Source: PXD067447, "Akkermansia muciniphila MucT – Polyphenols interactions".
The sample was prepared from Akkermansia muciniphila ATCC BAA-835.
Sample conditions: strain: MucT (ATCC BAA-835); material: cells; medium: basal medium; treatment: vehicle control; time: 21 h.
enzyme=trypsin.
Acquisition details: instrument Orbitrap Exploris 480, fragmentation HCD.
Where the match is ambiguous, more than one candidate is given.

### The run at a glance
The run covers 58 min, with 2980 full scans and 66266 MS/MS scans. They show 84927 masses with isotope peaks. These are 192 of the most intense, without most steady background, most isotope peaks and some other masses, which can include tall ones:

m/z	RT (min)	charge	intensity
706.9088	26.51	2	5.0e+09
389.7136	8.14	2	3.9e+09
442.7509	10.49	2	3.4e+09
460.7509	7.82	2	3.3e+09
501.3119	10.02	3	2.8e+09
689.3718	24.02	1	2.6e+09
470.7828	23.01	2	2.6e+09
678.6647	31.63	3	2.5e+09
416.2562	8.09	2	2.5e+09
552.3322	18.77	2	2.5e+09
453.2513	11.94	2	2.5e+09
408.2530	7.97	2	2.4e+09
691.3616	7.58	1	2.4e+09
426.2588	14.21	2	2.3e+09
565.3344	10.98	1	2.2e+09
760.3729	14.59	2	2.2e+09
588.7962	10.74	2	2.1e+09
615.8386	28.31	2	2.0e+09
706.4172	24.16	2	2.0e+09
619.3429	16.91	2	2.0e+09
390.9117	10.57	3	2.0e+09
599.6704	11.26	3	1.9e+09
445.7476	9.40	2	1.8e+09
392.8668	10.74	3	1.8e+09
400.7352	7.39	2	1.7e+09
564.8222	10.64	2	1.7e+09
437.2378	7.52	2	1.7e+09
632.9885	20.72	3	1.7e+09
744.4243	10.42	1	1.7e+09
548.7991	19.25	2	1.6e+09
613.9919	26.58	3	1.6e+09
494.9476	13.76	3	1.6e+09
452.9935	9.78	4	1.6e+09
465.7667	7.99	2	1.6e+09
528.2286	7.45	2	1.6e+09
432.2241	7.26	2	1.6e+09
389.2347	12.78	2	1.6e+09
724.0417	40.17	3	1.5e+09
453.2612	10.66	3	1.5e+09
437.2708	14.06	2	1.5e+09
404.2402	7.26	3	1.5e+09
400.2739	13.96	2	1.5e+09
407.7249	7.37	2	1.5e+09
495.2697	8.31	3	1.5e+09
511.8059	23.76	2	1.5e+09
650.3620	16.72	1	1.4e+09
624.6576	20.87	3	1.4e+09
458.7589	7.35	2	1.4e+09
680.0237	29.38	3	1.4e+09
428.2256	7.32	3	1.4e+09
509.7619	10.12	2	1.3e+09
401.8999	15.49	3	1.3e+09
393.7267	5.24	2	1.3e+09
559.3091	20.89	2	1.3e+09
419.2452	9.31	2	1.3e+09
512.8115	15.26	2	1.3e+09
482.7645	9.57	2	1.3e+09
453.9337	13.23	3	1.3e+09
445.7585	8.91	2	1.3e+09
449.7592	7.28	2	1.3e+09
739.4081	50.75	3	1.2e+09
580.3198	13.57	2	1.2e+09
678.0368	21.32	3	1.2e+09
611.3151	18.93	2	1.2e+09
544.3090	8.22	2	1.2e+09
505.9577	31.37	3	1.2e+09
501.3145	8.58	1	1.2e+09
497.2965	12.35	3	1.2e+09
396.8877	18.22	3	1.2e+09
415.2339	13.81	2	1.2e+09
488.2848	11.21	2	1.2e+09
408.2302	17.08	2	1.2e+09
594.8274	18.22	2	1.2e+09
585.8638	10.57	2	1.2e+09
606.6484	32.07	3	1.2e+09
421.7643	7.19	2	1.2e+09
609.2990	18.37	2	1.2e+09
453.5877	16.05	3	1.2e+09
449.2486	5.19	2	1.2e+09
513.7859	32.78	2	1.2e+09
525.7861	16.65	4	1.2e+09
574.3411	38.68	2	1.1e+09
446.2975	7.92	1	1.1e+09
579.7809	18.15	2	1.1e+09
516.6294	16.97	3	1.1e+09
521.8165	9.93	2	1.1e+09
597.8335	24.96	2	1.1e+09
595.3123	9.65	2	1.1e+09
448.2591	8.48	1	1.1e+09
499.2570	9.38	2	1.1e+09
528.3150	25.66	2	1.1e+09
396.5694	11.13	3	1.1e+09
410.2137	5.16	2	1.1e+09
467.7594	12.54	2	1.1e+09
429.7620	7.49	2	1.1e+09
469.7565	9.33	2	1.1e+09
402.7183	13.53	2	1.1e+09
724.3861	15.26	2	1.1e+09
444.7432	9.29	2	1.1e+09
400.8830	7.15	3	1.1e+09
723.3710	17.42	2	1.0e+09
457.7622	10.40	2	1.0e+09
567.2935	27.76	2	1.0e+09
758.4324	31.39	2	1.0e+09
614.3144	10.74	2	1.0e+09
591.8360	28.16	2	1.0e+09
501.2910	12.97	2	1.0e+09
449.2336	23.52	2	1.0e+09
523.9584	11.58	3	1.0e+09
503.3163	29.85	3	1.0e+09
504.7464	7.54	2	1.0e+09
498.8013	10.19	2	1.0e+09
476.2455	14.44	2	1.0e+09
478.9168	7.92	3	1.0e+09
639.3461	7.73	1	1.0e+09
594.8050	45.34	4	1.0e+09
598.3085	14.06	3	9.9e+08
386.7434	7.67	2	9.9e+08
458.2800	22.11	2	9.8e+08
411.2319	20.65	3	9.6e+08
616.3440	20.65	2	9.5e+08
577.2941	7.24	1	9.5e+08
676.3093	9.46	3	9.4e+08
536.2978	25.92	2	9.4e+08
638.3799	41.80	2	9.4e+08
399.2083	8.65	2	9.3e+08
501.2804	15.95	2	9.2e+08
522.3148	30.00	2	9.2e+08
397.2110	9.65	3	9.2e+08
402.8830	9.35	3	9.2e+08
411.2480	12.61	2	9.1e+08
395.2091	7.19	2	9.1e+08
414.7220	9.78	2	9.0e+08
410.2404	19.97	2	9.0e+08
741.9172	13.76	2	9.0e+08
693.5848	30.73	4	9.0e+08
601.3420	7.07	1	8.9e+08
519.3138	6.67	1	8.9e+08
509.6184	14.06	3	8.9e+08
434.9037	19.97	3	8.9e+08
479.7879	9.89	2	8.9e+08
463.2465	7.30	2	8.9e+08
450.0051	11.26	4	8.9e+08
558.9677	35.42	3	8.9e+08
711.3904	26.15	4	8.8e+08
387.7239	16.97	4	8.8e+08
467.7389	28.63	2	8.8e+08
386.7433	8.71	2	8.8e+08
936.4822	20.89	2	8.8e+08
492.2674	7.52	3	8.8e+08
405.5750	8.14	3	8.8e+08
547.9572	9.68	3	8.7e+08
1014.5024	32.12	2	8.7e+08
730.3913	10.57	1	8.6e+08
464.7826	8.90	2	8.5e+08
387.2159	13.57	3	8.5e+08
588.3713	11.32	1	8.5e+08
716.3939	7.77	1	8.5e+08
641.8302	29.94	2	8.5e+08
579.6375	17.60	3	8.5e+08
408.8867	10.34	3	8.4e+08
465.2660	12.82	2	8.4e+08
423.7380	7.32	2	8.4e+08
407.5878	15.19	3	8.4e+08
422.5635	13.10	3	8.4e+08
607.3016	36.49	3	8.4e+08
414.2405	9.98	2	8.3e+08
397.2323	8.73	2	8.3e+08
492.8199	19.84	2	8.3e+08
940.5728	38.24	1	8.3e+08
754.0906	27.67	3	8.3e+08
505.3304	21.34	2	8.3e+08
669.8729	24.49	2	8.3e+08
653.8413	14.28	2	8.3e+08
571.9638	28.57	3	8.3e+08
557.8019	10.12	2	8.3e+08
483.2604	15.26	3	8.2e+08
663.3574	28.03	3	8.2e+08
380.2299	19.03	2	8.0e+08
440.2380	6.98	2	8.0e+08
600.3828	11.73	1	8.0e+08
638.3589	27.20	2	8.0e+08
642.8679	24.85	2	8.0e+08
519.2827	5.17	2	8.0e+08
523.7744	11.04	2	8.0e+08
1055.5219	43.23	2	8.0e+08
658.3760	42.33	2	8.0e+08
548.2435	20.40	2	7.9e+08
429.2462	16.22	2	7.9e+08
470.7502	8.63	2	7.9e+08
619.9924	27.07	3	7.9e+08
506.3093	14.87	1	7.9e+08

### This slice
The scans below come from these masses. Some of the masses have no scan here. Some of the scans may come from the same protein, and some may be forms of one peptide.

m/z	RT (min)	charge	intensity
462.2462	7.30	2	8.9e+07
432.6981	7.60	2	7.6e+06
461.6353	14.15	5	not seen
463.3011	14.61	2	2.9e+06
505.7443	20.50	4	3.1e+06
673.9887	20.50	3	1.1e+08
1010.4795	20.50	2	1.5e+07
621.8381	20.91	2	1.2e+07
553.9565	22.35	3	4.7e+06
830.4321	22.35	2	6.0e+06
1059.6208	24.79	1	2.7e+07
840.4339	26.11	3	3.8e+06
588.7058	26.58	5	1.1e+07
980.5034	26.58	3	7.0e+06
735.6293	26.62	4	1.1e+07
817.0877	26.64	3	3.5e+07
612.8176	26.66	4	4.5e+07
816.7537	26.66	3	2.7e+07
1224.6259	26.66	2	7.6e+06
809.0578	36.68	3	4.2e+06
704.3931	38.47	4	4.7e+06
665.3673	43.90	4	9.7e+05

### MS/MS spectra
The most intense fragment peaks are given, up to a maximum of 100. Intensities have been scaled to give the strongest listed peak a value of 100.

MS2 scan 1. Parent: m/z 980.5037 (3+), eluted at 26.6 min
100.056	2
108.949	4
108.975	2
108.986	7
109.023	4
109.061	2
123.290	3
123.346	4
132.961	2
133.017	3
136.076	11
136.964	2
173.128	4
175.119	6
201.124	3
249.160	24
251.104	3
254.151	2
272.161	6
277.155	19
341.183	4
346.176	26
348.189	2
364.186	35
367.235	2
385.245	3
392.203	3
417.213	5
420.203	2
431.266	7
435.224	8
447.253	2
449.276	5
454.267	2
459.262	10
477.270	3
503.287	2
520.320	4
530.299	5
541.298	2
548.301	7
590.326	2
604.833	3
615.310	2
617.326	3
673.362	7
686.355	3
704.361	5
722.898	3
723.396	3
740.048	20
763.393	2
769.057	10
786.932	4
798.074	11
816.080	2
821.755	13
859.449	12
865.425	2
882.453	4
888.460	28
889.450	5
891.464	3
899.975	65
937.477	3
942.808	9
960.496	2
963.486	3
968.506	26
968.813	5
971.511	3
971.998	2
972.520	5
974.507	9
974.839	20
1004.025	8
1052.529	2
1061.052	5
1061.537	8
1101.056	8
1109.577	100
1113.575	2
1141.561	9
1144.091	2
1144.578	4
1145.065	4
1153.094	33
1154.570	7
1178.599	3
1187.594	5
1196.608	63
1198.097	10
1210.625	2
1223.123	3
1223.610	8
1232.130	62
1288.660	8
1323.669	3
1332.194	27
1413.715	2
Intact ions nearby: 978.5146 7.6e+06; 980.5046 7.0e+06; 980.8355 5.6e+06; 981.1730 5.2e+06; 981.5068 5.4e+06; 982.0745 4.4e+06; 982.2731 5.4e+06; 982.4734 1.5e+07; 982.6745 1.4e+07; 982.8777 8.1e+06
Peptide call: LYSIASSPNAHPEQVHLCVGAVRYTAR
Reliability: 99%
Protein: assimilatory sulfite reductase (NADPH) (Amuc_0631, B2UPJ1)
Annotation: 1109.577 is y(20)++, 899.975 is y(16)++, 1196.608 is y(22)++, 1232.130 is y(23)++, 364.186 is b(3), 1153.094 is y(21)++, 888.460 is y(25)+++, 1332.194 is y(25)++, 346.176 is b(3)-H2O, 968.506 is y(17)++, 249.160 is a(2), 974.839 is precursor-NH3+++, 277.155 is b(2), 859.449 is y(24)+++, 136.076 is imm Y, 459.262 is b(4)-H2O, 942.808 is y(26)+++, 974.507 is precursor-H2O+++, 1141.561 is b(11), 1101.056 is y(20)-NH3++, 435.224 is int. YSIA, 1288.660 is y(24)++, 1223.610 is y(23)-NH3++, 1004.025 is y(18)++, 673.362 is y(12)++, 548.301 is b(5), 175.119 is y(1), 272.161 is int. SIA, 449.276 is a(4), 530.299 is b(5)-H2O, 1187.594 is y(22)-H2O++, 704.361 is b(7)-H2O, 1061.052 is y(19)++, 1144.578 is y(21)-NH3++, 786.932 is y(14)++, 173.128 is int. SI-CO, 1323.669 is y(25)-NH3++, 891.464 is y(16)-NH3++, 477.270 is b(4), 201.124 is int. SI, 723.396 is y(13)++ iso1, 251.104 is int. YS, 1223.123 is y(23)-H2O++, 617.326 is b(6)-H2O, 604.833 is y(11)++, 722.898 is y(13)++, 254.151 is int. SIA-H2O, 447.253 is y(8)++, 1113.575 is a(11), 1052.529 is b(20)++, 1413.715 is y(26)++, 420.203 is int. PNAH, 1144.091 is y(21)-H2O++

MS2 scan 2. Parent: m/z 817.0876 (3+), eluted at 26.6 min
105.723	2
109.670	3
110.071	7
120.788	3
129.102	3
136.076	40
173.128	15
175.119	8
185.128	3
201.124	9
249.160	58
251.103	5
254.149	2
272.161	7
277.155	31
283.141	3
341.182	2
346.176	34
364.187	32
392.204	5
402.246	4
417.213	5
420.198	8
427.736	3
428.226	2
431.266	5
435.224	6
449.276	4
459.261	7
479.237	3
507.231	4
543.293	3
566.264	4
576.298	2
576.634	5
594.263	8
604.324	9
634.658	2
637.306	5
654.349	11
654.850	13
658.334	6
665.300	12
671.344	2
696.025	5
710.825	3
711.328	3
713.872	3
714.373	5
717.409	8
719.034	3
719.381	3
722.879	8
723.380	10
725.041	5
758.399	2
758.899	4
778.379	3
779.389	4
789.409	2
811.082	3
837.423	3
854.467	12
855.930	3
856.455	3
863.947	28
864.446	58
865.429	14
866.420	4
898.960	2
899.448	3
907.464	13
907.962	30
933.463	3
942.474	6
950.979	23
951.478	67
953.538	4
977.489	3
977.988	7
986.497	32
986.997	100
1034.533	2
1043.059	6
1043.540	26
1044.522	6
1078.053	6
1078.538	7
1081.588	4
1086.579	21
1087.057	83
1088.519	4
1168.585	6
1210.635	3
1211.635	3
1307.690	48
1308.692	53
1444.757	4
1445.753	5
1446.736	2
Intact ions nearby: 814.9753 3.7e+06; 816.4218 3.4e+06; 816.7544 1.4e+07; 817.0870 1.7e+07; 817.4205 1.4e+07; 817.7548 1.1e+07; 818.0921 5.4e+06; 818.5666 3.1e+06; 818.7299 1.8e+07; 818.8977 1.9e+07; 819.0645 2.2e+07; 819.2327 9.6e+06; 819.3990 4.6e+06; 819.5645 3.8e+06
Peptide call: LYSIASSPNAHPEEVHLCVGAVR
Reliability: 90%
Protein: assimilatory sulfite reductase (NADPH) (Amuc_0631, B2UPJ1) (or a close relative)
Annotation: 986.997 is y(19)++, 1087.057 is y(21)++, 951.478 is y(18)++, 864.446 is y(16)++, 249.160 is a(2), 1308.692 is y(12), 136.076 is imm Y, 346.176 is b(3)-H2O, 986.497 is b(10)-H2O, 364.187 is b(3), 277.155 is b(2), 907.962 is y(17)++, 1043.540 is y(20)++, 173.128 is int. SI-CO, 654.850 is y(12)++, 854.467 is y(8), 723.380 is y(13)++, 201.124 is int. SI, 604.324 is y(6), 175.119 is y(1), 717.409 is y(7), 459.261 is b(4)-H2O, 977.988 is y(19)-H2O++, 1078.538 is y(21)-NH3++, 110.071 is imm H, 272.161 is int. SIA, 1078.053 is y(21)-H2O++, 1168.585 is y(22)++, 942.474 is y(18)-H2O++, 435.224 is int. YSIA, 1044.522 is b(20)-NH3++, 1445.753 is y(13), 725.041 is y(21)+++, 714.373 is y(13)-H2O++, 696.025 is y(20)+++, 251.103 is int. YS, 402.246 is y(4), 1088.519 is b(21)++, 779.389 is y(22)+++, 953.538 is y(9), 758.899 is y(14)++, 283.141 is int. PNA, 427.736 is y(8)++, 933.463 is b(9), 1211.635 is y(11), 811.082 is precursor-H2O+++, 855.930 is y(16)-NH3++, 185.128 is int. IA, 899.448 is y(17)-NH3++, 1034.533 is y(20)-H2O++, 898.960 is y(17)-H2O++

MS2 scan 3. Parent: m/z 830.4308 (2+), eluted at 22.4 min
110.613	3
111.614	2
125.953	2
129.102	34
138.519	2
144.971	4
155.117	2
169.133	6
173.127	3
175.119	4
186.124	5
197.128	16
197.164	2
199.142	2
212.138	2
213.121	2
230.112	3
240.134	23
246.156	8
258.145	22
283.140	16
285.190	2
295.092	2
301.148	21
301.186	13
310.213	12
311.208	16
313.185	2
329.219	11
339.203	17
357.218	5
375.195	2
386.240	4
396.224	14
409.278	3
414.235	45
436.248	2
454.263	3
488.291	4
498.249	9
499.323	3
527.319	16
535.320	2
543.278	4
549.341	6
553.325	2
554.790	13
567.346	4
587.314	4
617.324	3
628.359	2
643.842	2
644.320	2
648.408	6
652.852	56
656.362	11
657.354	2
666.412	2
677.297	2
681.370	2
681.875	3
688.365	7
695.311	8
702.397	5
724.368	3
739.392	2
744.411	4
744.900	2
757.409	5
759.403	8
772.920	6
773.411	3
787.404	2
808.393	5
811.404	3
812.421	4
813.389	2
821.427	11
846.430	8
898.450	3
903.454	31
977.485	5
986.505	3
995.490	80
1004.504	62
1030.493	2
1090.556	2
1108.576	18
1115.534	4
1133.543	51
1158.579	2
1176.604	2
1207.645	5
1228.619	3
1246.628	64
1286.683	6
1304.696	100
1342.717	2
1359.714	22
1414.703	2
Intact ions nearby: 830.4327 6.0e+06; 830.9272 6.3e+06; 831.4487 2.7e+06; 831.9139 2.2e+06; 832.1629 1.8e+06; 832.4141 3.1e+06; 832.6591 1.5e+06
Peptide call: DGKILETGSAAELEAR
Reliability: 99%
Protein: Amidohydrolase (Amuc_1688, B2UM62)
Annotation: 1246.628 is y(12), 1004.504 is y(10), 1133.543 is y(11), 414.235 is b(4), 903.454 is y(9), 1359.714 is y(13), 301.148 is b(3), 527.319 is b(5), 283.140 is b(3)-H2O, 396.224 is b(4)-H2O, 821.427 is precursor-H2O++, 656.362 is b(6), 846.430 is y(8), 246.156 is y(2), 759.403 is y(7), 688.365 is y(6), 772.920 is y(15)++, 757.409 is b(7), 186.124 is int. GK, 386.240 is a(4), 1115.534 is y(11)-H2O, 744.411 is y(14)++, 175.119 is y(1), 499.323 is a(5), 1228.619 is y(12)-H2O, 617.324 is y(5), 230.112 is int. SAA, 739.392 is b(7)-H2O, 375.195 is y(3), 1414.703 is b(14)

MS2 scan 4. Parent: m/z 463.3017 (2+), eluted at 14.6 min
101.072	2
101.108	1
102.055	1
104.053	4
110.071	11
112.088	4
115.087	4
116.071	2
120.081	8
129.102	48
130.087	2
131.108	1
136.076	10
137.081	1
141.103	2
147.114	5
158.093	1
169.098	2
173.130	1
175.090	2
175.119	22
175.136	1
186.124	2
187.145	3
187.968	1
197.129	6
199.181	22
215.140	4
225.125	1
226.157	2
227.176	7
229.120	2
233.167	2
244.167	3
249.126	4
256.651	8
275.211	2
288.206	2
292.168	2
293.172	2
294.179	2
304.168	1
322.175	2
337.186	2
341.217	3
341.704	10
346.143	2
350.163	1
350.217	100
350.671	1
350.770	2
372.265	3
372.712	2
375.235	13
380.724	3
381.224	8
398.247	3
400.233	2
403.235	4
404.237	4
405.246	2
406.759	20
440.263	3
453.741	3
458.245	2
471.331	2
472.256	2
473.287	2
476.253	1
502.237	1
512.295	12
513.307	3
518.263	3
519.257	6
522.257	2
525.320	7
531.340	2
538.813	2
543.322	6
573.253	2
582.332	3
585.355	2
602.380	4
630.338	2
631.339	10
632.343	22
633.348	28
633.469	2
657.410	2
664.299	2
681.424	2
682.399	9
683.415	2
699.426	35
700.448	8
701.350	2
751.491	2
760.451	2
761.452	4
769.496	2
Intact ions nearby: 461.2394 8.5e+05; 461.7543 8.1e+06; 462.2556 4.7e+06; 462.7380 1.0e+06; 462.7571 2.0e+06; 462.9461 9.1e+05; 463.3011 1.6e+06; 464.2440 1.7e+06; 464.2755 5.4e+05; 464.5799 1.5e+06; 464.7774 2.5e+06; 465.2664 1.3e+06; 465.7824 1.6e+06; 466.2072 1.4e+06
Peptide call: ILPASLRR
Reliability: 70%
Other candidates: other, probability 30%
Protein: RNA polymerase, sigma 54 subunit, RpoN (Amuc_0021, B2UL79), if the peptide is right
Annotation: 350.217 is y(6)++, 699.426 is y(6), 199.181 is a(2), 175.119 is y(1), 406.759 is y(7)++, 341.704 is y(6)-NH3++, 682.399 is y(6)-NH3, 227.176 is b(2), 112.088 is imm R-NH3, 602.380 is y(5), 398.247 is y(7)-NH3++, 531.340 is y(4), 751.491 is b(7), 141.103 is int. PA-CO, 169.098 is int. PA, 681.424 is y(6)-H2O, 158.093 is y(1)-NH3

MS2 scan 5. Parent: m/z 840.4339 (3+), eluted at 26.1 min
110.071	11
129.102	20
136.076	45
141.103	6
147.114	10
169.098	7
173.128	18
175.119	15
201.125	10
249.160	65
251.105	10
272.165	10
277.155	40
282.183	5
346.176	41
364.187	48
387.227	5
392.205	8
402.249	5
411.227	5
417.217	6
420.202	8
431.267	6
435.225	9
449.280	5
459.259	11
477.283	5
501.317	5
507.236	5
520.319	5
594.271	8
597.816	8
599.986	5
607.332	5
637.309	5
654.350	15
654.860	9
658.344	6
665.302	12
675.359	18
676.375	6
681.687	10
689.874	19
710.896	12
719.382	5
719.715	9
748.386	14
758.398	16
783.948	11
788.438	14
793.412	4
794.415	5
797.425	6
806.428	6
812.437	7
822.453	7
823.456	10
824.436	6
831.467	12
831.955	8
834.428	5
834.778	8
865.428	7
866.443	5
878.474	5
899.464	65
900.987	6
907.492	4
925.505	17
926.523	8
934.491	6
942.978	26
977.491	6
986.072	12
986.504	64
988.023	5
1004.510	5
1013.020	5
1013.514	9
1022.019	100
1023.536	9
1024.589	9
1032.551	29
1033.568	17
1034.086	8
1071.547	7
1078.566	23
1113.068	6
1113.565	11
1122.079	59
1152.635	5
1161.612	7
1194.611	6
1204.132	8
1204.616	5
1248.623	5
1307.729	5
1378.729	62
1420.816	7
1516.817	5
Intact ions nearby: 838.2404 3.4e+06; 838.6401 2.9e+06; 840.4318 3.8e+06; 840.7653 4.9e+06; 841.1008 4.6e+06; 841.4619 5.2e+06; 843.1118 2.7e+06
Relative to scan 1, the neutral mass is about 420.21 Da lighter. Recurring here: that scan's b(2), b(3) and y(1). Shifted by that mass, divided by the ion's charge: scan 1's y(16)++ to 689.874 (y(12)++ here), y(17)++ to 758.398 (y(13)++ here), y(20)++ to 899.464 (y(16)++ here), y(21)++ to 942.978 (y(17)++ here), y(22)++ to 986.504 (y(18)++ here).
Peptide call: LYSIASSPNAHPEQVHLC[Propionamide]VGAVR
Reliability: 90%
Protein: assimilatory sulfite reductase (NADPH) (Amuc_0631, B2UPJ1)
Annotation: 1022.019 is y(19)++, 899.464 is y(16)++, 249.160 is a(2), 986.504 is y(18)++, 1378.729 is y(12), 1122.079 is y(21)++, 364.187 is b(3), 136.076 is imm Y, 346.176 is b(3)-H2O, 277.155 is b(2), 942.978 is y(17)++, 1078.566 is y(20)++, 689.874 is y(12)++, 173.128 is int. SI-CO, 675.359 is y(6), 925.505 is y(8), 758.398 is y(13)++, 175.119 is y(1), 748.386 is y(21)+++, 788.438 is y(7), 110.071 is imm H, 459.259 is b(4)-H2O, 1113.565 is y(21)-NH3++, 201.125 is int. SI, 251.105 is int. YS, 1013.514 is y(19)-NH3++, 1024.589 is y(9), 435.225 is int. YSIA, 420.202 is int. PNAH, 1113.068 is y(21)-H2O++, 658.344 is y(6)-NH3, 977.491 is y(18)-H2O++, 1194.611 is y(22)-H2O++, 1152.635 is y(10), 1004.510 is b(10), 866.443 is b(16)++, 834.428 is precursor-H2O+++, 402.249 is y(4), 1013.020 is y(19)-H2O++, 501.317 is y(5)

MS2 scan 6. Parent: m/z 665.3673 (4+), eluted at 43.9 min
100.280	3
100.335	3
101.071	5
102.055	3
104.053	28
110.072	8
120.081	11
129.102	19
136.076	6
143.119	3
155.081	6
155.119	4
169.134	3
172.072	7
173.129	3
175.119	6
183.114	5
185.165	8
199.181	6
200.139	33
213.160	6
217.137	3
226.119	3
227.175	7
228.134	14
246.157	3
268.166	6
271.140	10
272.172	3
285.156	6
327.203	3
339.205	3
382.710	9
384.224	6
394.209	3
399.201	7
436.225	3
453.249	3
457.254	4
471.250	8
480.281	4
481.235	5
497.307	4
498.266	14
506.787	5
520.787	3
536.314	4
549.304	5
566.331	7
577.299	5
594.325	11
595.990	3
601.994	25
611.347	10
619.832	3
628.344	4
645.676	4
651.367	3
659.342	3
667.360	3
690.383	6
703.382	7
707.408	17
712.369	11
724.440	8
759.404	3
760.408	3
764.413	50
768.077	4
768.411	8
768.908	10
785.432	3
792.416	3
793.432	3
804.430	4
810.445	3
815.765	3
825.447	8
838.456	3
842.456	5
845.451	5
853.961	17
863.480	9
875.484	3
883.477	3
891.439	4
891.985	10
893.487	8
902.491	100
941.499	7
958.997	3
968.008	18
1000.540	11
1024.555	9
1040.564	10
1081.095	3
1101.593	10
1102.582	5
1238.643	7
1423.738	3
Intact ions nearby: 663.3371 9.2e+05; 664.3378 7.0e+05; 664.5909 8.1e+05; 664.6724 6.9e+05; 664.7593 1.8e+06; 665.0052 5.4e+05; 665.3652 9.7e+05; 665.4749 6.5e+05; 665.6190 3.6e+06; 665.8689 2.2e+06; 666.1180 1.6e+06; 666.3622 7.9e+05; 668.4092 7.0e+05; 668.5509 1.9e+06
Peptide call: NLGNVLLMPGLINAHTHVPMTFLR
Reliability: 99%
Protein: Amidohydrolase (Amuc_1688, B2UM62)
Annotation: 902.491 is y(16)++, 764.413 is y(6), 200.139 is a(2), 104.053 is imm M, 601.994 is y(16)+++, 968.008 is y(17)++, 853.961 is y(15)++, 707.408 is b(7)-NH3, 228.134 is b(2), 498.266 is b(5), 120.081 is imm F, 712.369 is y(12)++, 1000.540 is y(8), 594.325 is b(6)-NH3, 768.908 is y(13)++, 611.347 is b(6), 271.140 is int. GNV, 1101.593 is y(9), 382.710 is y(6)++, 1024.555 is y(18)++, 863.480 is y(7), 724.440 is b(7), 893.487 is y(16)-H2O++, 185.165 is int. VL-CO, 825.447 is y(14)++, 110.072 is imm H, 1238.643 is y(10), 227.175 is int. LL, 566.331 is int. PGLINA, 172.072 is int. GN, 399.201 is b(4), 213.160 is int. VL, 384.224 is int. LGNV, 199.181 is int. LL-CO, 285.156 is b(3), 155.081 is int. PG, 175.119 is y(1), 268.166 is int. PGL, 845.451 is y(15)-NH3++, 481.235 is b(5)-NH3, 645.676 is y(17)+++, 536.314 is y(4), 838.456 is b(8)-NH3, 327.203 is int. NVL, 619.832 is y(10)++, 1081.095 is y(19)++, 958.997 is y(17)-H2O++, 667.360 is y(5), 1423.738 is y(12)

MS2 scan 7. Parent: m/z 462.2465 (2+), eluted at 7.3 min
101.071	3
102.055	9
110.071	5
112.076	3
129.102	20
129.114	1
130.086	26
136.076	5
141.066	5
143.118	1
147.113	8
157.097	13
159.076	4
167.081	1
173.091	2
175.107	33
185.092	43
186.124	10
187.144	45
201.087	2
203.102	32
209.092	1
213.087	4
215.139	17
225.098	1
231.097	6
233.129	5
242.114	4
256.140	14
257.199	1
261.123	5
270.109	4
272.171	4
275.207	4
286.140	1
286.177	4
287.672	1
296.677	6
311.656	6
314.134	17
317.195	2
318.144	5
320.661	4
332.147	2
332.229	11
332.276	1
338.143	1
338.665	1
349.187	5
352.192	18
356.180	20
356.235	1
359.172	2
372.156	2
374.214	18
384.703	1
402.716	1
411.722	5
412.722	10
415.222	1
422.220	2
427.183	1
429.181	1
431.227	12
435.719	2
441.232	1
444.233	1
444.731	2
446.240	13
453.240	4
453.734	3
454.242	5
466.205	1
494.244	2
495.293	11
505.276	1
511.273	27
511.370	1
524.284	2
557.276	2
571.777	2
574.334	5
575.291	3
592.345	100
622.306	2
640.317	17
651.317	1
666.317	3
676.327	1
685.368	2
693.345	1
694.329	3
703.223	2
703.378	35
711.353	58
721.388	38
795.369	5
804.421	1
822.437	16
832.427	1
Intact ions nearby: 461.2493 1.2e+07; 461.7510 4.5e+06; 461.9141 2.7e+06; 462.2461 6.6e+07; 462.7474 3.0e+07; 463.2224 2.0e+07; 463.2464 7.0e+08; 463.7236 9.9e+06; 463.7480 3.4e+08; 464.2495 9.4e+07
Peptide call: TTEPYGKK
Reliability: 99%
Protein: assimilatory sulfite reductase (NADPH) (Amuc_0631, B2UPJ1)
Annotation: 592.345 is y(5), 185.092 is b(2)-H2O, 721.388 is y(6), 703.378 is y(6)-H2O, 175.107 is a(2), 203.102 is b(2), 130.086 is y(1)-NH3, 129.102 is y(1)-H2O, 352.192 is y(6)-H2O++, 314.134 is b(3)-H2O, 822.437 is y(7), 446.240 is int. PYGK, 495.293 is y(4), 332.229 is y(3), 186.124 is int. GK, 102.055 is imm E, 147.113 is y(1), 296.677 is y(5)++, 231.097 is int. TE, 261.123 is int. PY, 349.187 is int. YGK, 136.076 is imm Y, 233.129 is int. PY-CO, 411.722 is y(7)++, 318.144 is int. PYG, 453.240 is precursor-H2O++, 275.207 is y(2), 213.087 is int. TE-H2O, 453.734 is precursor-NH3++, 332.147 is b(3), 257.199 is y(2)-H2O, 402.716 is y(7)-H2O++, 804.421 is y(7)-H2O

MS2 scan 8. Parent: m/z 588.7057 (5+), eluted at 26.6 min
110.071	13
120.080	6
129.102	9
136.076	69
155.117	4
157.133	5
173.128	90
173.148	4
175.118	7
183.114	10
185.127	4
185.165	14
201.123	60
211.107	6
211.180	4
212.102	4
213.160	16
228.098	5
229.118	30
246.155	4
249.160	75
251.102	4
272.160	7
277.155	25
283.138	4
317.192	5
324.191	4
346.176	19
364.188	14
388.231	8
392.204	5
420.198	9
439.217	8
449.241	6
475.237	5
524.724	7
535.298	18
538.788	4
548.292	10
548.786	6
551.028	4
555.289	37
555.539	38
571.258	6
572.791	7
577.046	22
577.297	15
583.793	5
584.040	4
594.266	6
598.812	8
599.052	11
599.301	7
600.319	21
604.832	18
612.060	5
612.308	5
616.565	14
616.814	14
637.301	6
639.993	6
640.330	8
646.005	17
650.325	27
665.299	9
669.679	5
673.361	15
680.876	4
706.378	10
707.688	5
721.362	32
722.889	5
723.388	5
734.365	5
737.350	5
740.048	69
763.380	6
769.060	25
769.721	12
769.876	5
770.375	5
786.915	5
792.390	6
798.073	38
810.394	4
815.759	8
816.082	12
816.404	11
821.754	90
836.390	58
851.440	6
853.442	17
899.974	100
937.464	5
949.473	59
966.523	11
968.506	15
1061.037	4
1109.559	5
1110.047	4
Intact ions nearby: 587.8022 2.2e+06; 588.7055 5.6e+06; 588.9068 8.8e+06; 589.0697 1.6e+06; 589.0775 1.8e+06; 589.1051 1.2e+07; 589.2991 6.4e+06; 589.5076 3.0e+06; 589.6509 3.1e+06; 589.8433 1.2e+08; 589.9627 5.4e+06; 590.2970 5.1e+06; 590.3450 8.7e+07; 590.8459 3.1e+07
Same neutral mass as scan 1, at another charge and at about the same time. Recurring here: that scan's y(11)++, y(12)++, y(13)++, y(14)++, y(16)++, y(17)++, y(19)++ and y(20)++.
Peptide call: LYSIASSPNAHPEQVHLCVGAVRYTAR
Reliability: 99%
Protein: assimilatory sulfite reductase (NADPH) (Amuc_0631, B2UPJ1)
Annotation: 899.974 is y(16)++, 173.128 is int. SI-CO, 821.754 is y(23)+++, 249.160 is a(2), 136.076 is imm Y, 740.048 is y(20)+++, 201.123 is int. SI, 798.073 is y(22)+++, 769.060 is y(21)+++, 277.155 is b(2), 600.319 is y(16)+++, 346.176 is b(3)-H2O, 604.832 is y(11)++, 646.005 is y(17)+++, 968.506 is y(17)++, 673.361 is y(12)++, 364.188 is b(3), 110.071 is imm H, 183.114 is int. SI-H2O, 548.292 is y(10)++, 420.198 is int. PNAH, 272.160 is int. SIA, 175.118 is y(1), 449.241 is y(12)+++, 851.440 is y(15)++, 723.388 is y(13)++ iso1, 1109.559 is y(20)++, 722.889 is y(13)++, 707.688 is y(19)+++, 157.133 is int. IA-CO, 786.915 is y(14)++, 669.679 is y(18)+++, 185.127 is int. IA, 212.102 is int. PN, 283.138 is int. PNA, 251.102 is int. YS, 1061.037 is y(19)++, 246.155 is y(2)
Probable co-eluting peptide: EVLDADFAAAR/2 at m/z 589.30, with 229.118 is b(2), 317.192 is y(3), 388.231 is y(4), 535.298 is y(5), 650.325 is y(6), 721.362 is y(7), 836.390 is y(8), 949.473 is y(9)

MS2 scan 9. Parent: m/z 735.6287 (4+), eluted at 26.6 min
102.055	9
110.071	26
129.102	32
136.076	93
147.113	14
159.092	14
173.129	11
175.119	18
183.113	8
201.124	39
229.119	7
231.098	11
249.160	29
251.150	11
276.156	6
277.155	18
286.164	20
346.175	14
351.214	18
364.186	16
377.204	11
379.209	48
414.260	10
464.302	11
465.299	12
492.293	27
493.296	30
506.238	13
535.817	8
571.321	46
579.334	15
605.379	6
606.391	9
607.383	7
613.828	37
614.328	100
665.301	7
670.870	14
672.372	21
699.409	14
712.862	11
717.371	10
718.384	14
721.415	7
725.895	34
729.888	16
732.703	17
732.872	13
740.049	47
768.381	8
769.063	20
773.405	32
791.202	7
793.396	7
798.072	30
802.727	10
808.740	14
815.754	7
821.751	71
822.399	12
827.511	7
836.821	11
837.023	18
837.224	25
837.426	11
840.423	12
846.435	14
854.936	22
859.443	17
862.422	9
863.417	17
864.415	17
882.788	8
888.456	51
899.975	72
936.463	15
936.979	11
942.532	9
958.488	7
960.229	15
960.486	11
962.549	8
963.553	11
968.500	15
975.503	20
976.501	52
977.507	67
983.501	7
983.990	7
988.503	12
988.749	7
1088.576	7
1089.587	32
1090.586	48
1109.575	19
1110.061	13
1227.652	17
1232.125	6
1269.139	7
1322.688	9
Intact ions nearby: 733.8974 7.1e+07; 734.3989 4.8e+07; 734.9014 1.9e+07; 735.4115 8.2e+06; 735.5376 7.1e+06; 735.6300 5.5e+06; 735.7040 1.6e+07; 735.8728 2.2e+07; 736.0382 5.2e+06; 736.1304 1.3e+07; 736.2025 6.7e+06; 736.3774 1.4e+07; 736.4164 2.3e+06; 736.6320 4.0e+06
Same neutral mass as scan 1, at another charge and at about the same time. The peaks in common include scan 1's b(3), y(1), y(16)++, y(17)++, y(20)++, y(23)++, y(24)+++ and y(25)+++.
Peptide call: LYSIASSPNAHPEQVHLCVGAVRYTAR
Reliability: 90%
Protein: assimilatory sulfite reductase (NADPH) (Amuc_0631, B2UPJ1)
Annotation: 136.076 is imm Y, 899.975 is y(16)++, 821.751 is y(23)+++, 888.456 is y(25)+++, 740.049 is y(20)+++, 798.072 is y(22)+++, 249.160 is a(2), 110.071 is imm H, 769.063 is y(21)+++, 1109.575 is y(20)++, 277.155 is b(2), 175.119 is y(1), 859.443 is y(24)+++, 364.186 is b(3), 968.500 is y(17)++, 346.175 is b(3)-H2O, 102.055 is imm E, 1232.125 is y(23)++

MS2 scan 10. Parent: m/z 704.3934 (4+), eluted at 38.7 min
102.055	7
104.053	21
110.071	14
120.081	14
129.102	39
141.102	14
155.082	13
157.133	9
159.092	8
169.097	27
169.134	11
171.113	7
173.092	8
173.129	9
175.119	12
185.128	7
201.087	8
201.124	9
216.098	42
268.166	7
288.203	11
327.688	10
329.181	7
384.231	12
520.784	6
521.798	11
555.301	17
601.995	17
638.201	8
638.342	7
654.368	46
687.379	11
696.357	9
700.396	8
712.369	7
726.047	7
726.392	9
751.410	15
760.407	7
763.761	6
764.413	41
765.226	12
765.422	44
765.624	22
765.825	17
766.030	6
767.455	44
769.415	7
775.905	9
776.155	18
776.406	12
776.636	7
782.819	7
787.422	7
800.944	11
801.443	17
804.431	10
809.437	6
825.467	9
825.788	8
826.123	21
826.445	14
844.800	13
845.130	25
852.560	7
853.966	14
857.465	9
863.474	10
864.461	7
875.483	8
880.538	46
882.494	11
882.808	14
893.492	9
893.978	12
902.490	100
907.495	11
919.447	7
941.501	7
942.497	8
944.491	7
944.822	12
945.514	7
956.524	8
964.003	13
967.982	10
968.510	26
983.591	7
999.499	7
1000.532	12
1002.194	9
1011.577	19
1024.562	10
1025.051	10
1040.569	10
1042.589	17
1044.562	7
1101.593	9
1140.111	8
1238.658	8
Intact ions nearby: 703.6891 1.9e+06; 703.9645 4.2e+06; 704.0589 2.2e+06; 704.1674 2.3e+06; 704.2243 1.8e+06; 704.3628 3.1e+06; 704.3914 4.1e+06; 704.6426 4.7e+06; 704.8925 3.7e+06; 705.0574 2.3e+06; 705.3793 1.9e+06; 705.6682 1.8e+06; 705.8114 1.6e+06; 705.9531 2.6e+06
Compared with scan 6, the neutral mass is about 156.10 Da heavier. Recurring here: that scan's y(8), y(9), y(10), y(12)++, y(15)++, y(16)++, y(16)+++ and y(18)++. Moved by the same mass: that scan's b(2) to 384.231 (b(3) here), b(4) to 555.301 (b(5) here), b(5) to 654.368 (b(6) here), b(6) to 767.455 (b(7) here), b(7) to 880.538 (b(8) here).
Peptide call: RNLGNVLLMPGLINAHTHVPMTFLR
Reliability: 99%
Protein: Amidohydrolase (Amuc_1688, B2UM62)
Annotation: 902.490 is y(16)++, 654.368 is b(6), 880.538 is b(8), 767.455 is b(7), 764.413 is y(6), 104.053 is imm M, 1011.577 is b(9), 555.301 is b(5), 601.995 is y(16)+++, 110.071 is imm H, 853.966 is y(15)++, 120.081 is imm F, 893.978 is y(16)-NH3++, 1000.532 is y(8), 175.119 is y(1), 384.231 is b(3), 288.203 is y(2), 863.474 is y(7), 327.688 is b(6)++, 1024.562 is y(18)++, 893.492 is y(16)-H2O++, 1101.593 is y(9), 1140.111 is b(21)++, 1238.658 is y(10), 712.369 is y(12)++, 760.407 is b(21)+++, 268.166 is int. PGL

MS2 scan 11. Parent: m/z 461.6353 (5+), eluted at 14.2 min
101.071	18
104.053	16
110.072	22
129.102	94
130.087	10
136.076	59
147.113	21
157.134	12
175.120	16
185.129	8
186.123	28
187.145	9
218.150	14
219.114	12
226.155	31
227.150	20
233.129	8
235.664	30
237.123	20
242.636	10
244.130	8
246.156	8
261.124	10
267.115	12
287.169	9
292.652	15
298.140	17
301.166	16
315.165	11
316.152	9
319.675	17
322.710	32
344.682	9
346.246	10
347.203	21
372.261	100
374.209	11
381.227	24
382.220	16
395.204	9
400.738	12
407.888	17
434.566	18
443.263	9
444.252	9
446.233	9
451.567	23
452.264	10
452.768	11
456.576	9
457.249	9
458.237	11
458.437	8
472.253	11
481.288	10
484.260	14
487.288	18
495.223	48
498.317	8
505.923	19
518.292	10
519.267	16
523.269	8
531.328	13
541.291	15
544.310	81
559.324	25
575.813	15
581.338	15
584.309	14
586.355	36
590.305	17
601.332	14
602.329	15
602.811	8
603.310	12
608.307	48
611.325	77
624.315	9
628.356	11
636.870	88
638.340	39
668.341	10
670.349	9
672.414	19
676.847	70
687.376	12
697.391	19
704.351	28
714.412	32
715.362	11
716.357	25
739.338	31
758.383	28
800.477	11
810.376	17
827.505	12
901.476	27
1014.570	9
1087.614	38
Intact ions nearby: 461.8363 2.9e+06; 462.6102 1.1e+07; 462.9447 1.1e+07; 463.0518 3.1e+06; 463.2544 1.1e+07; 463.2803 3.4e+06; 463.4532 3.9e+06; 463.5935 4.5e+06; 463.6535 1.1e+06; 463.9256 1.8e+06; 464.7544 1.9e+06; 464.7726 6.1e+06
Peptide call: KRGGVCSTYMADRLQPGHTAR
Reliability: 99%
Protein: assimilatory sulfite reductase (NADPH) (Amuc_0631, B2UPJ1)
Annotation: 611.325 is y(11)++, 676.847 is y(12)++, 136.076 is imm Y, 638.340 is y(6), 758.383 is y(13)++, 451.567 is y(12)+++, 110.072 is imm H, 347.203 is y(3), 505.923 is y(13)+++, 101.071 is imm Q, 319.675 is y(6)++, 407.888 is y(11)+++, 175.120 is y(1), 382.220 is b(4)-NH3, 104.053 is imm M, 301.166 is b(6)++, 292.652 is b(6)-NH3++, 575.813 is y(10)++, 602.329 is y(11)-H2O++, 541.291 is y(5), 484.260 is y(4), 601.332 is b(6), 584.309 is b(6)-NH3, 603.310 is y(11)-NH3++ iso1, 458.237 is precursor-NH3^5, 481.288 is b(5)-NH3, 668.341 is y(12)-NH3++, 242.636 is y(4)++, 518.292 is y(9)++, 670.349 is b(7)-H2O, 395.204 is b(8)++, 344.682 is b(7)++, 523.269 is y(5)-H2O, 602.811 is y(11)-NH3++, 246.156 is y(2), 458.437 is precursor-NH3^5 iso1, 498.317 is b(5)
Probable co-eluting peptide: IGKPYIQVDPKK/3 at m/z 462.61, with 147.113 is y(1), 372.261 is y(3), 487.288 is y(4), 559.324 is b(5), 586.355 is y(5), 672.414 is b(6), 714.412 is y(6), 827.505 is y(7), 1014.570 is b(9), 1087.614 is y(9)

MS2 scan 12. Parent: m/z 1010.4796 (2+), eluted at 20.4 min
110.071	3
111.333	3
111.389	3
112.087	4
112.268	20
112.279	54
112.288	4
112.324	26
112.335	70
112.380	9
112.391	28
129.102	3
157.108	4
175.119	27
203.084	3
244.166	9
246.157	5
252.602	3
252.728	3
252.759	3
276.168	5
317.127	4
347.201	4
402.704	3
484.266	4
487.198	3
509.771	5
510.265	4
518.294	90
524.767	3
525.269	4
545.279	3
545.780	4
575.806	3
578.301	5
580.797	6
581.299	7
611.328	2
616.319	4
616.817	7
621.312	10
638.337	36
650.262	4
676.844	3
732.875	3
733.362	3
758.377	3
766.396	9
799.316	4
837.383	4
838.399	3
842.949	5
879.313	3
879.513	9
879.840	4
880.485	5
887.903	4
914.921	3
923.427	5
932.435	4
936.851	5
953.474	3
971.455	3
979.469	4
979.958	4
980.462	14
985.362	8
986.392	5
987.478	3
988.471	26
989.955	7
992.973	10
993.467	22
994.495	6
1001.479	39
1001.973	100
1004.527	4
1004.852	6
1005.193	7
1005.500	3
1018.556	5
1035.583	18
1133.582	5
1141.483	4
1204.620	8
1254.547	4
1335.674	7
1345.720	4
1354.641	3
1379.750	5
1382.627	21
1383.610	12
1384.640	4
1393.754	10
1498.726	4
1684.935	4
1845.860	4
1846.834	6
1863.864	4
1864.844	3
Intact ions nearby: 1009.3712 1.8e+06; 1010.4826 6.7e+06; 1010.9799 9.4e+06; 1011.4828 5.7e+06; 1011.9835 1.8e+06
Relative to scan 11, this peptide measures about 284.20 Da lighter. Shared peaks include scan 11's y(3), y(4), y(6), y(9)++, y(10)++, y(11)++, y(12)++ and y(13)++. Moved by the same mass: that scan's b(6) to 317.127 (b(4) here).
Peptide call: GGVCSTYMADRLQPGHTAR
Reliability: 99%
Protein: assimilatory sulfite reductase (NADPH) (Amuc_0631, B2UPJ1)
Annotation: 1001.973 is precursor-NH3++, 518.294 is y(9)++, 1001.479 is precursor-H2O++, 638.337 is y(6), 175.119 is y(1), 1382.627 is b(13), 1035.583 is y(9), 621.312 is y(6)-NH3, 766.396 is y(7), 1204.620 is y(11)-NH3, 985.362 is b(10), 1335.674 is y(12)-NH3, 246.157 is y(2), 1133.582 is y(10)-NH3, 923.427 is b(18)++, 509.771 is y(9)-NH3++, 1018.556 is y(9)-NH3, 1141.483 is b(11), 837.383 is b(16)++, 1254.547 is b(12), 1845.860 is b(18), 347.201 is y(3), 650.262 is b(7)-H2O, 1498.726 is y(13)-NH3, 799.316 is b(8), 157.108 is y(1)-H2O, 887.903 is b(17)++, 112.087 is imm R-NH3, 484.266 is y(4), 317.127 is b(4), 110.071 is imm H, 676.844 is y(12)++, 914.921 is b(18)-NH3++, 953.474 is y(17)++, 758.377 is y(13)++, 487.198 is b(6)-H2O, 575.806 is y(10)++, 203.084 is int. VC, 611.328 is y(11)++

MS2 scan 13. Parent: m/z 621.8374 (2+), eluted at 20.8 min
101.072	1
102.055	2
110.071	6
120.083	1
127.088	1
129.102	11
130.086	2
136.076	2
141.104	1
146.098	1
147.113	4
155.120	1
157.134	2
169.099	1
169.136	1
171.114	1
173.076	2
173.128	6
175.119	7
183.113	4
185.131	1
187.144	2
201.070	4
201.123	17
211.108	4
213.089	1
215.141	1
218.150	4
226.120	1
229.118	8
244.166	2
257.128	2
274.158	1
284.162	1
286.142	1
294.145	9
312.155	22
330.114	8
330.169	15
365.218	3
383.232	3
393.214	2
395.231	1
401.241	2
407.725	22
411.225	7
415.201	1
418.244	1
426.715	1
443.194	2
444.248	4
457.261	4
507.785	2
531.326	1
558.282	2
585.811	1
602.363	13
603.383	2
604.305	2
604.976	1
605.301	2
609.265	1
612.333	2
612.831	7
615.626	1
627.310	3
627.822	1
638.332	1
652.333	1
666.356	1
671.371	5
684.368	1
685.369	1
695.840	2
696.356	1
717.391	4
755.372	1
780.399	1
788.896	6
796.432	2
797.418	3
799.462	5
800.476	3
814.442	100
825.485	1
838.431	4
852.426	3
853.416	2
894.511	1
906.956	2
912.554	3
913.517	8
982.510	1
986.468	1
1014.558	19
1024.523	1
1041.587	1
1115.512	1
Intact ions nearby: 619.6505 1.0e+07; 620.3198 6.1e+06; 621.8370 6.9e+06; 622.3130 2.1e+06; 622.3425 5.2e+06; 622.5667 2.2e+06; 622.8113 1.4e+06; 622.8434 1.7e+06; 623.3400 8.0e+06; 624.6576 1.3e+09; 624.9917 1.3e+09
Peptide call: TVEVEIDPRGK
Reliability: 75%
Other candidates: other, probability 25%
Annotation: 814.442 is y(7), 312.155 is b(3)-H2O, 407.725 is y(7)++, 201.123 is b(2), 330.169 is b(3), 129.102 is y(1)-H2O, 913.517 is y(8), 229.118 is int. VE, 411.225 is b(4)-H2O, 612.831 is precursor-H2O++, 173.128 is a(2), 671.371 is b(6), 147.113 is y(1), 457.261 is y(8)++, 211.108 is int. VE-H2O, 183.113 is b(2)-H2O, 797.418 is y(7)-NH3, 130.086 is y(1)-NH3, 558.282 is b(5), 102.055 is imm E, 796.432 is y(7)-H2O, 1024.523 is y(9)-H2O, 213.089 is int. DP

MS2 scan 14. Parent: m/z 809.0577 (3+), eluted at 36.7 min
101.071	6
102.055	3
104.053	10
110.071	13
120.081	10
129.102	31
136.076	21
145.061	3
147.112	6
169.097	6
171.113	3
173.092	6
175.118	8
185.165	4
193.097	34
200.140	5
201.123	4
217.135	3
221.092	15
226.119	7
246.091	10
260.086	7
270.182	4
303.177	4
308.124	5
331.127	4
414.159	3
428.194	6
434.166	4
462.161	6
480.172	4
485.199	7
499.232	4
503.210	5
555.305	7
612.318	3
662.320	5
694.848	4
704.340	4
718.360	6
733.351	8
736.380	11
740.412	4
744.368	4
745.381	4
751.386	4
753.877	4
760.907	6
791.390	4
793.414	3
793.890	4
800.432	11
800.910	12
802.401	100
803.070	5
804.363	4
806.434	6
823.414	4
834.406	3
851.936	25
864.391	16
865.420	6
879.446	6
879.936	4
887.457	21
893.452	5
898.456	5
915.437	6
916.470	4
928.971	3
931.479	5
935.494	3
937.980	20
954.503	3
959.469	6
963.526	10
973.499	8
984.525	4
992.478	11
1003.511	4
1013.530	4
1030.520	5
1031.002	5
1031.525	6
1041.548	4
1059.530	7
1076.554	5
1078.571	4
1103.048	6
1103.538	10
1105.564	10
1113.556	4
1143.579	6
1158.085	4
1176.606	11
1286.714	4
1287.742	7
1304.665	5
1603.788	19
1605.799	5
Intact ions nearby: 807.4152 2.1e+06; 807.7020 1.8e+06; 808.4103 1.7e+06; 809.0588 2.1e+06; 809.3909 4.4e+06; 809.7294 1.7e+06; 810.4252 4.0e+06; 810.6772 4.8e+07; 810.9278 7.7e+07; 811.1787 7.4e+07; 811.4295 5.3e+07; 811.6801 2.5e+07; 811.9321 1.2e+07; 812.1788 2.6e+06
Peptide call: GYSGDATAVPAMQALKMATEEGAR
Reliability: 99%
Protein: Amidohydrolase (Amuc_1688, B2UM62)
Annotation: 802.401 is y(15)++, 193.097 is a(2), 851.936 is y(16)++, 887.457 is y(17)++, 136.076 is imm Y, 937.980 is y(18)++, 1603.788 is y(15), 864.391 is y(8), 221.092 is b(2), 992.478 is y(9), 1176.606 is y(11), 1105.564 is y(10), 104.053 is imm M, 733.351 is y(7), 973.499 is y(19)++, 175.118 is y(1), 260.086 is int. SGD, 1059.530 is y(21)++, 169.097 is int. PA, 462.161 is b(5)-H2O, 1103.048 is y(22)++, 718.360 is y(13)++, 428.194 is int. PAMQ, 173.092 is int. AT, 101.071 is imm Q, 662.320 is y(6), 1304.665 is y(12), 308.124 is b(3), 1031.002 is y(20)++, 480.172 is b(5), 303.177 is y(3), 753.877 is y(14)++, 804.363 is b(9)-H2O, 793.890 is y(15)-NH3++, 499.232 is int. PAMQA, 331.127 is int. SGDA, 145.061 is int. SG, 612.318 is int. PAMQAL, 102.055 is imm E, 171.113 is int. AV, 928.971 is y(18)-H2O++

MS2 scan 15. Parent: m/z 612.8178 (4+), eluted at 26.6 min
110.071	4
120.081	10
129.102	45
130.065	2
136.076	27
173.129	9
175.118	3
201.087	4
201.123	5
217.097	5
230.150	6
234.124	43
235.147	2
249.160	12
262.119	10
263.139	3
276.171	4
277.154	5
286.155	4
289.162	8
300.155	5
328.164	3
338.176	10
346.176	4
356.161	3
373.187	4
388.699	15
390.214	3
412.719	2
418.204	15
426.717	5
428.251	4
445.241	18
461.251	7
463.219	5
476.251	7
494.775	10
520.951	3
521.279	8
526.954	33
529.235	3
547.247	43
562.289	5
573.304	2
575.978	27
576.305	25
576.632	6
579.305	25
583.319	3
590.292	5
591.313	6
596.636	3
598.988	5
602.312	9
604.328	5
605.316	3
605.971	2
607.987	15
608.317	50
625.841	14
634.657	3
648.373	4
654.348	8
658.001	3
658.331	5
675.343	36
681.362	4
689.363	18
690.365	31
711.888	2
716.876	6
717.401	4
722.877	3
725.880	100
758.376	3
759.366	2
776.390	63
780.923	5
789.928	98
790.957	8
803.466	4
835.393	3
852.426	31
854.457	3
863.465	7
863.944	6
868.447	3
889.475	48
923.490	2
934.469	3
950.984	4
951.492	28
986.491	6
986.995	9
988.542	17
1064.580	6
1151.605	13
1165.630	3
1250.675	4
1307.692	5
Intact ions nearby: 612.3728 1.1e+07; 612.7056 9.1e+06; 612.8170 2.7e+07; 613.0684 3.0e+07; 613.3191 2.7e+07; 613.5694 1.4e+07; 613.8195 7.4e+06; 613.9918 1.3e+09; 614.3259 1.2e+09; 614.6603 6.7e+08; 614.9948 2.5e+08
Relative to scan 5, this peptide measures about 71.04 Da lighter. The peaks in common include scan 5's b(2) and y(1). Moved by the same mass, divided by the ion's charge: that scan's y(6) to 604.328, y(7) to 717.401, y(8) to 854.457, y(12) to 1307.692, y(12)++ to 654.348.
Peptide call: LYSIASSPNAHPEQVHLCVGAVR
Reliability: 99%
Protein: assimilatory sulfite reductase (NADPH) (Amuc_0631, B2UPJ1)
Annotation: 608.317 is precursor-H2O++++, 136.076 is imm Y, 576.305 is y(16)+++, 249.160 is a(2), 986.995 is y(19)++ iso1, 654.348 is y(12)++, 986.491 is y(19)++, 863.944 is y(16)++, 1064.580 is y(10)-NH3, 1307.692 is y(12), 604.328 is y(6), 658.331 is y(19)+++ iso1, 562.289 is b(11)-H2O++, 277.154 is b(2), 717.401 is y(7), 950.984 is y(18)++, 110.071 is imm H, 346.176 is b(3)-H2O, 658.001 is y(19)+++, 175.118 is y(1), 854.457 is y(8), 605.316 is y(17)+++, 722.877 is y(13)++

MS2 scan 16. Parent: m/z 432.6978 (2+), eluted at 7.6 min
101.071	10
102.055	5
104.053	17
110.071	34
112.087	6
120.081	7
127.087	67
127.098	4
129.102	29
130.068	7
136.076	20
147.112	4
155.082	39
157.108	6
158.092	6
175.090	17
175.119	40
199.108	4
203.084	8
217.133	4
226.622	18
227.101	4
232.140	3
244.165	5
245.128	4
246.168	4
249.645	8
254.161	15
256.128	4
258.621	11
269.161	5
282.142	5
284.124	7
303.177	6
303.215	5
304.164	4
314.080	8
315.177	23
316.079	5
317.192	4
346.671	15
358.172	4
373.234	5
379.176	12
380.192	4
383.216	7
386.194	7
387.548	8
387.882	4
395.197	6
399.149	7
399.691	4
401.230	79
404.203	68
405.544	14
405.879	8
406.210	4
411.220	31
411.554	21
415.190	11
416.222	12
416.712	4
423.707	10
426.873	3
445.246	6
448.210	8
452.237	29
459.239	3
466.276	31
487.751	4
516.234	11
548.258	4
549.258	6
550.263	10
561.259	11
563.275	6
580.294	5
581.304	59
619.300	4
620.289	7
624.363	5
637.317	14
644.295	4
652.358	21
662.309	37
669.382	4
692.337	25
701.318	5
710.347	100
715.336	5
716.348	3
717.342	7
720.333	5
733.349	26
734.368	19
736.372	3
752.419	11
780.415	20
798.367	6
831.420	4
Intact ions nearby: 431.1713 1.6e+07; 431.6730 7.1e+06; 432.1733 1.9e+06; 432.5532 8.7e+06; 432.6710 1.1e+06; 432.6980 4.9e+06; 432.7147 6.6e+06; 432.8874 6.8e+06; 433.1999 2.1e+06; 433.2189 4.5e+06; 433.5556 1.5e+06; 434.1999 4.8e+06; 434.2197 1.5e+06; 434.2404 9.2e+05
Relative to scan 14, the neutral mass is about 1560.77 Da lighter. The peaks in common include scan 14's y(1), y(3), y(6) and y(7).
Peptide call: MATEEGAR
Reliability: 90%
Protein: Amidohydrolase (Amuc_1688, B2UM62)
Annotation: 175.119 is y(1), 662.309 is y(6), 733.349 is y(7), 104.053 is imm M, 175.090 is a(2), 561.259 is y(5), 415.190 is y(4)-NH3, 203.084 is b(2), 112.087 is imm R-NH3, 157.108 is y(1)-H2O, 158.092 is y(1)-NH3, 303.177 is y(3), 102.055 is imm E, 715.336 is y(7)-H2O, 644.295 is y(6)-H2O, 358.172 is y(7)-H2O++
Probable co-eluting peptide: RPFPPGQHGM[Oxidation]R/3 at m/z 432.55, with 254.161 is b(2), 379.176 is y(3), 401.230 is b(3), 516.234 is y(4), 652.358 is b(6), 701.318 is y(6), 780.415 is b(7), 798.367 is y(7)

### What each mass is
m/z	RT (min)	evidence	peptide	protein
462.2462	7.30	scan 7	TTEPYGKK	assimilatory sulfite reductase (NADPH) (B2UPJ1)
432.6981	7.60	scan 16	MATEEGAR	Amidohydrolase (B2UM62)
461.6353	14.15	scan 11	KRGGVCSTYMADRLQPGHTAR	assimilatory sulfite reductase (NADPH) (B2UPJ1)
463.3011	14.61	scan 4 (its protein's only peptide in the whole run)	ILPASLRR (uncertain)	RNA polymerase, sigma 54 subunit, RpoN (B2UL79), if the peptide is right (rests on one peptide)
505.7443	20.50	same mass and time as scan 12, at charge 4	GGVCSTYMADRLQPGHTAR	assimilatory sulfite reductase (NADPH) (B2UPJ1)
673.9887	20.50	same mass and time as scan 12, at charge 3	GGVCSTYMADRLQPGHTAR	assimilatory sulfite reductase (NADPH) (B2UPJ1)
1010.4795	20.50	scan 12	GGVCSTYMADRLQPGHTAR	assimilatory sulfite reductase (NADPH) (B2UPJ1)
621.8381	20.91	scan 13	TVEVEIDPRGK (uncertain)	-
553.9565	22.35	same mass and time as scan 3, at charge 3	DGKILETGSAAELEAR	Amidohydrolase (B2UM62)
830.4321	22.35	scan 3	DGKILETGSAAELEAR	Amidohydrolase (B2UM62)
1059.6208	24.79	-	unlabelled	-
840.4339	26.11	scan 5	LYSIASSPNAHPEQVHLC[Propionamide]VGAVR	assimilatory sulfite reductase (NADPH) (B2UPJ1)
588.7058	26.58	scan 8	LYSIASSPNAHPEQVHLCVGAVRYTAR	assimilatory sulfite reductase (NADPH) (B2UPJ1)
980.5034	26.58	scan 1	LYSIASSPNAHPEQVHLCVGAVRYTAR	assimilatory sulfite reductase (NADPH) (B2UPJ1)
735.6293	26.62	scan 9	LYSIASSPNAHPEQVHLCVGAVRYTAR	assimilatory sulfite reductase (NADPH) (B2UPJ1)
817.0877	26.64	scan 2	LYSIASSPNAHPEEVHLCVGAVR	assimilatory sulfite reductase (NADPH) (B2UPJ1) (or a close relative)
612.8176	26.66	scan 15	LYSIASSPNAHPEQVHLCVGAVR	assimilatory sulfite reductase (NADPH) (B2UPJ1)
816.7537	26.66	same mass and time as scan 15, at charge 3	LYSIASSPNAHPEQVHLCVGAVR	assimilatory sulfite reductase (NADPH) (B2UPJ1)
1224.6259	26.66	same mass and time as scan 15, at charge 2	LYSIASSPNAHPEQVHLCVGAVR	assimilatory sulfite reductase (NADPH) (B2UPJ1)
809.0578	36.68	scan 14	GYSGDATAVPAMQALKMATEEGAR	Amidohydrolase (B2UM62)
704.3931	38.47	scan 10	RNLGNVLLMPGLINAHTHVPMTFLR	Amidohydrolase (B2UM62)
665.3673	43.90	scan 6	NLGNVLLMPGLINAHTHVPMTFLR	Amidohydrolase (B2UM62)

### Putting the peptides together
- Scans 1, 2, 5, 7, 8, 9, 11, 12 and 15: 6 peptides of assimilatory sulfite reductase (NADPH) (Amuc_0631, B2UPJ1). These scans cover residues 2-9, 165-191 and 194-214 of its 376 residues. 1 of the peptides could also come from a close relative.
- Scans 3, 6, 10, 14 and 16: 5 peptides of Amidohydrolase (Amuc_1688, B2UM62). These scans cover residues 34-49, 56-80 and 331-354 of its 440 residues.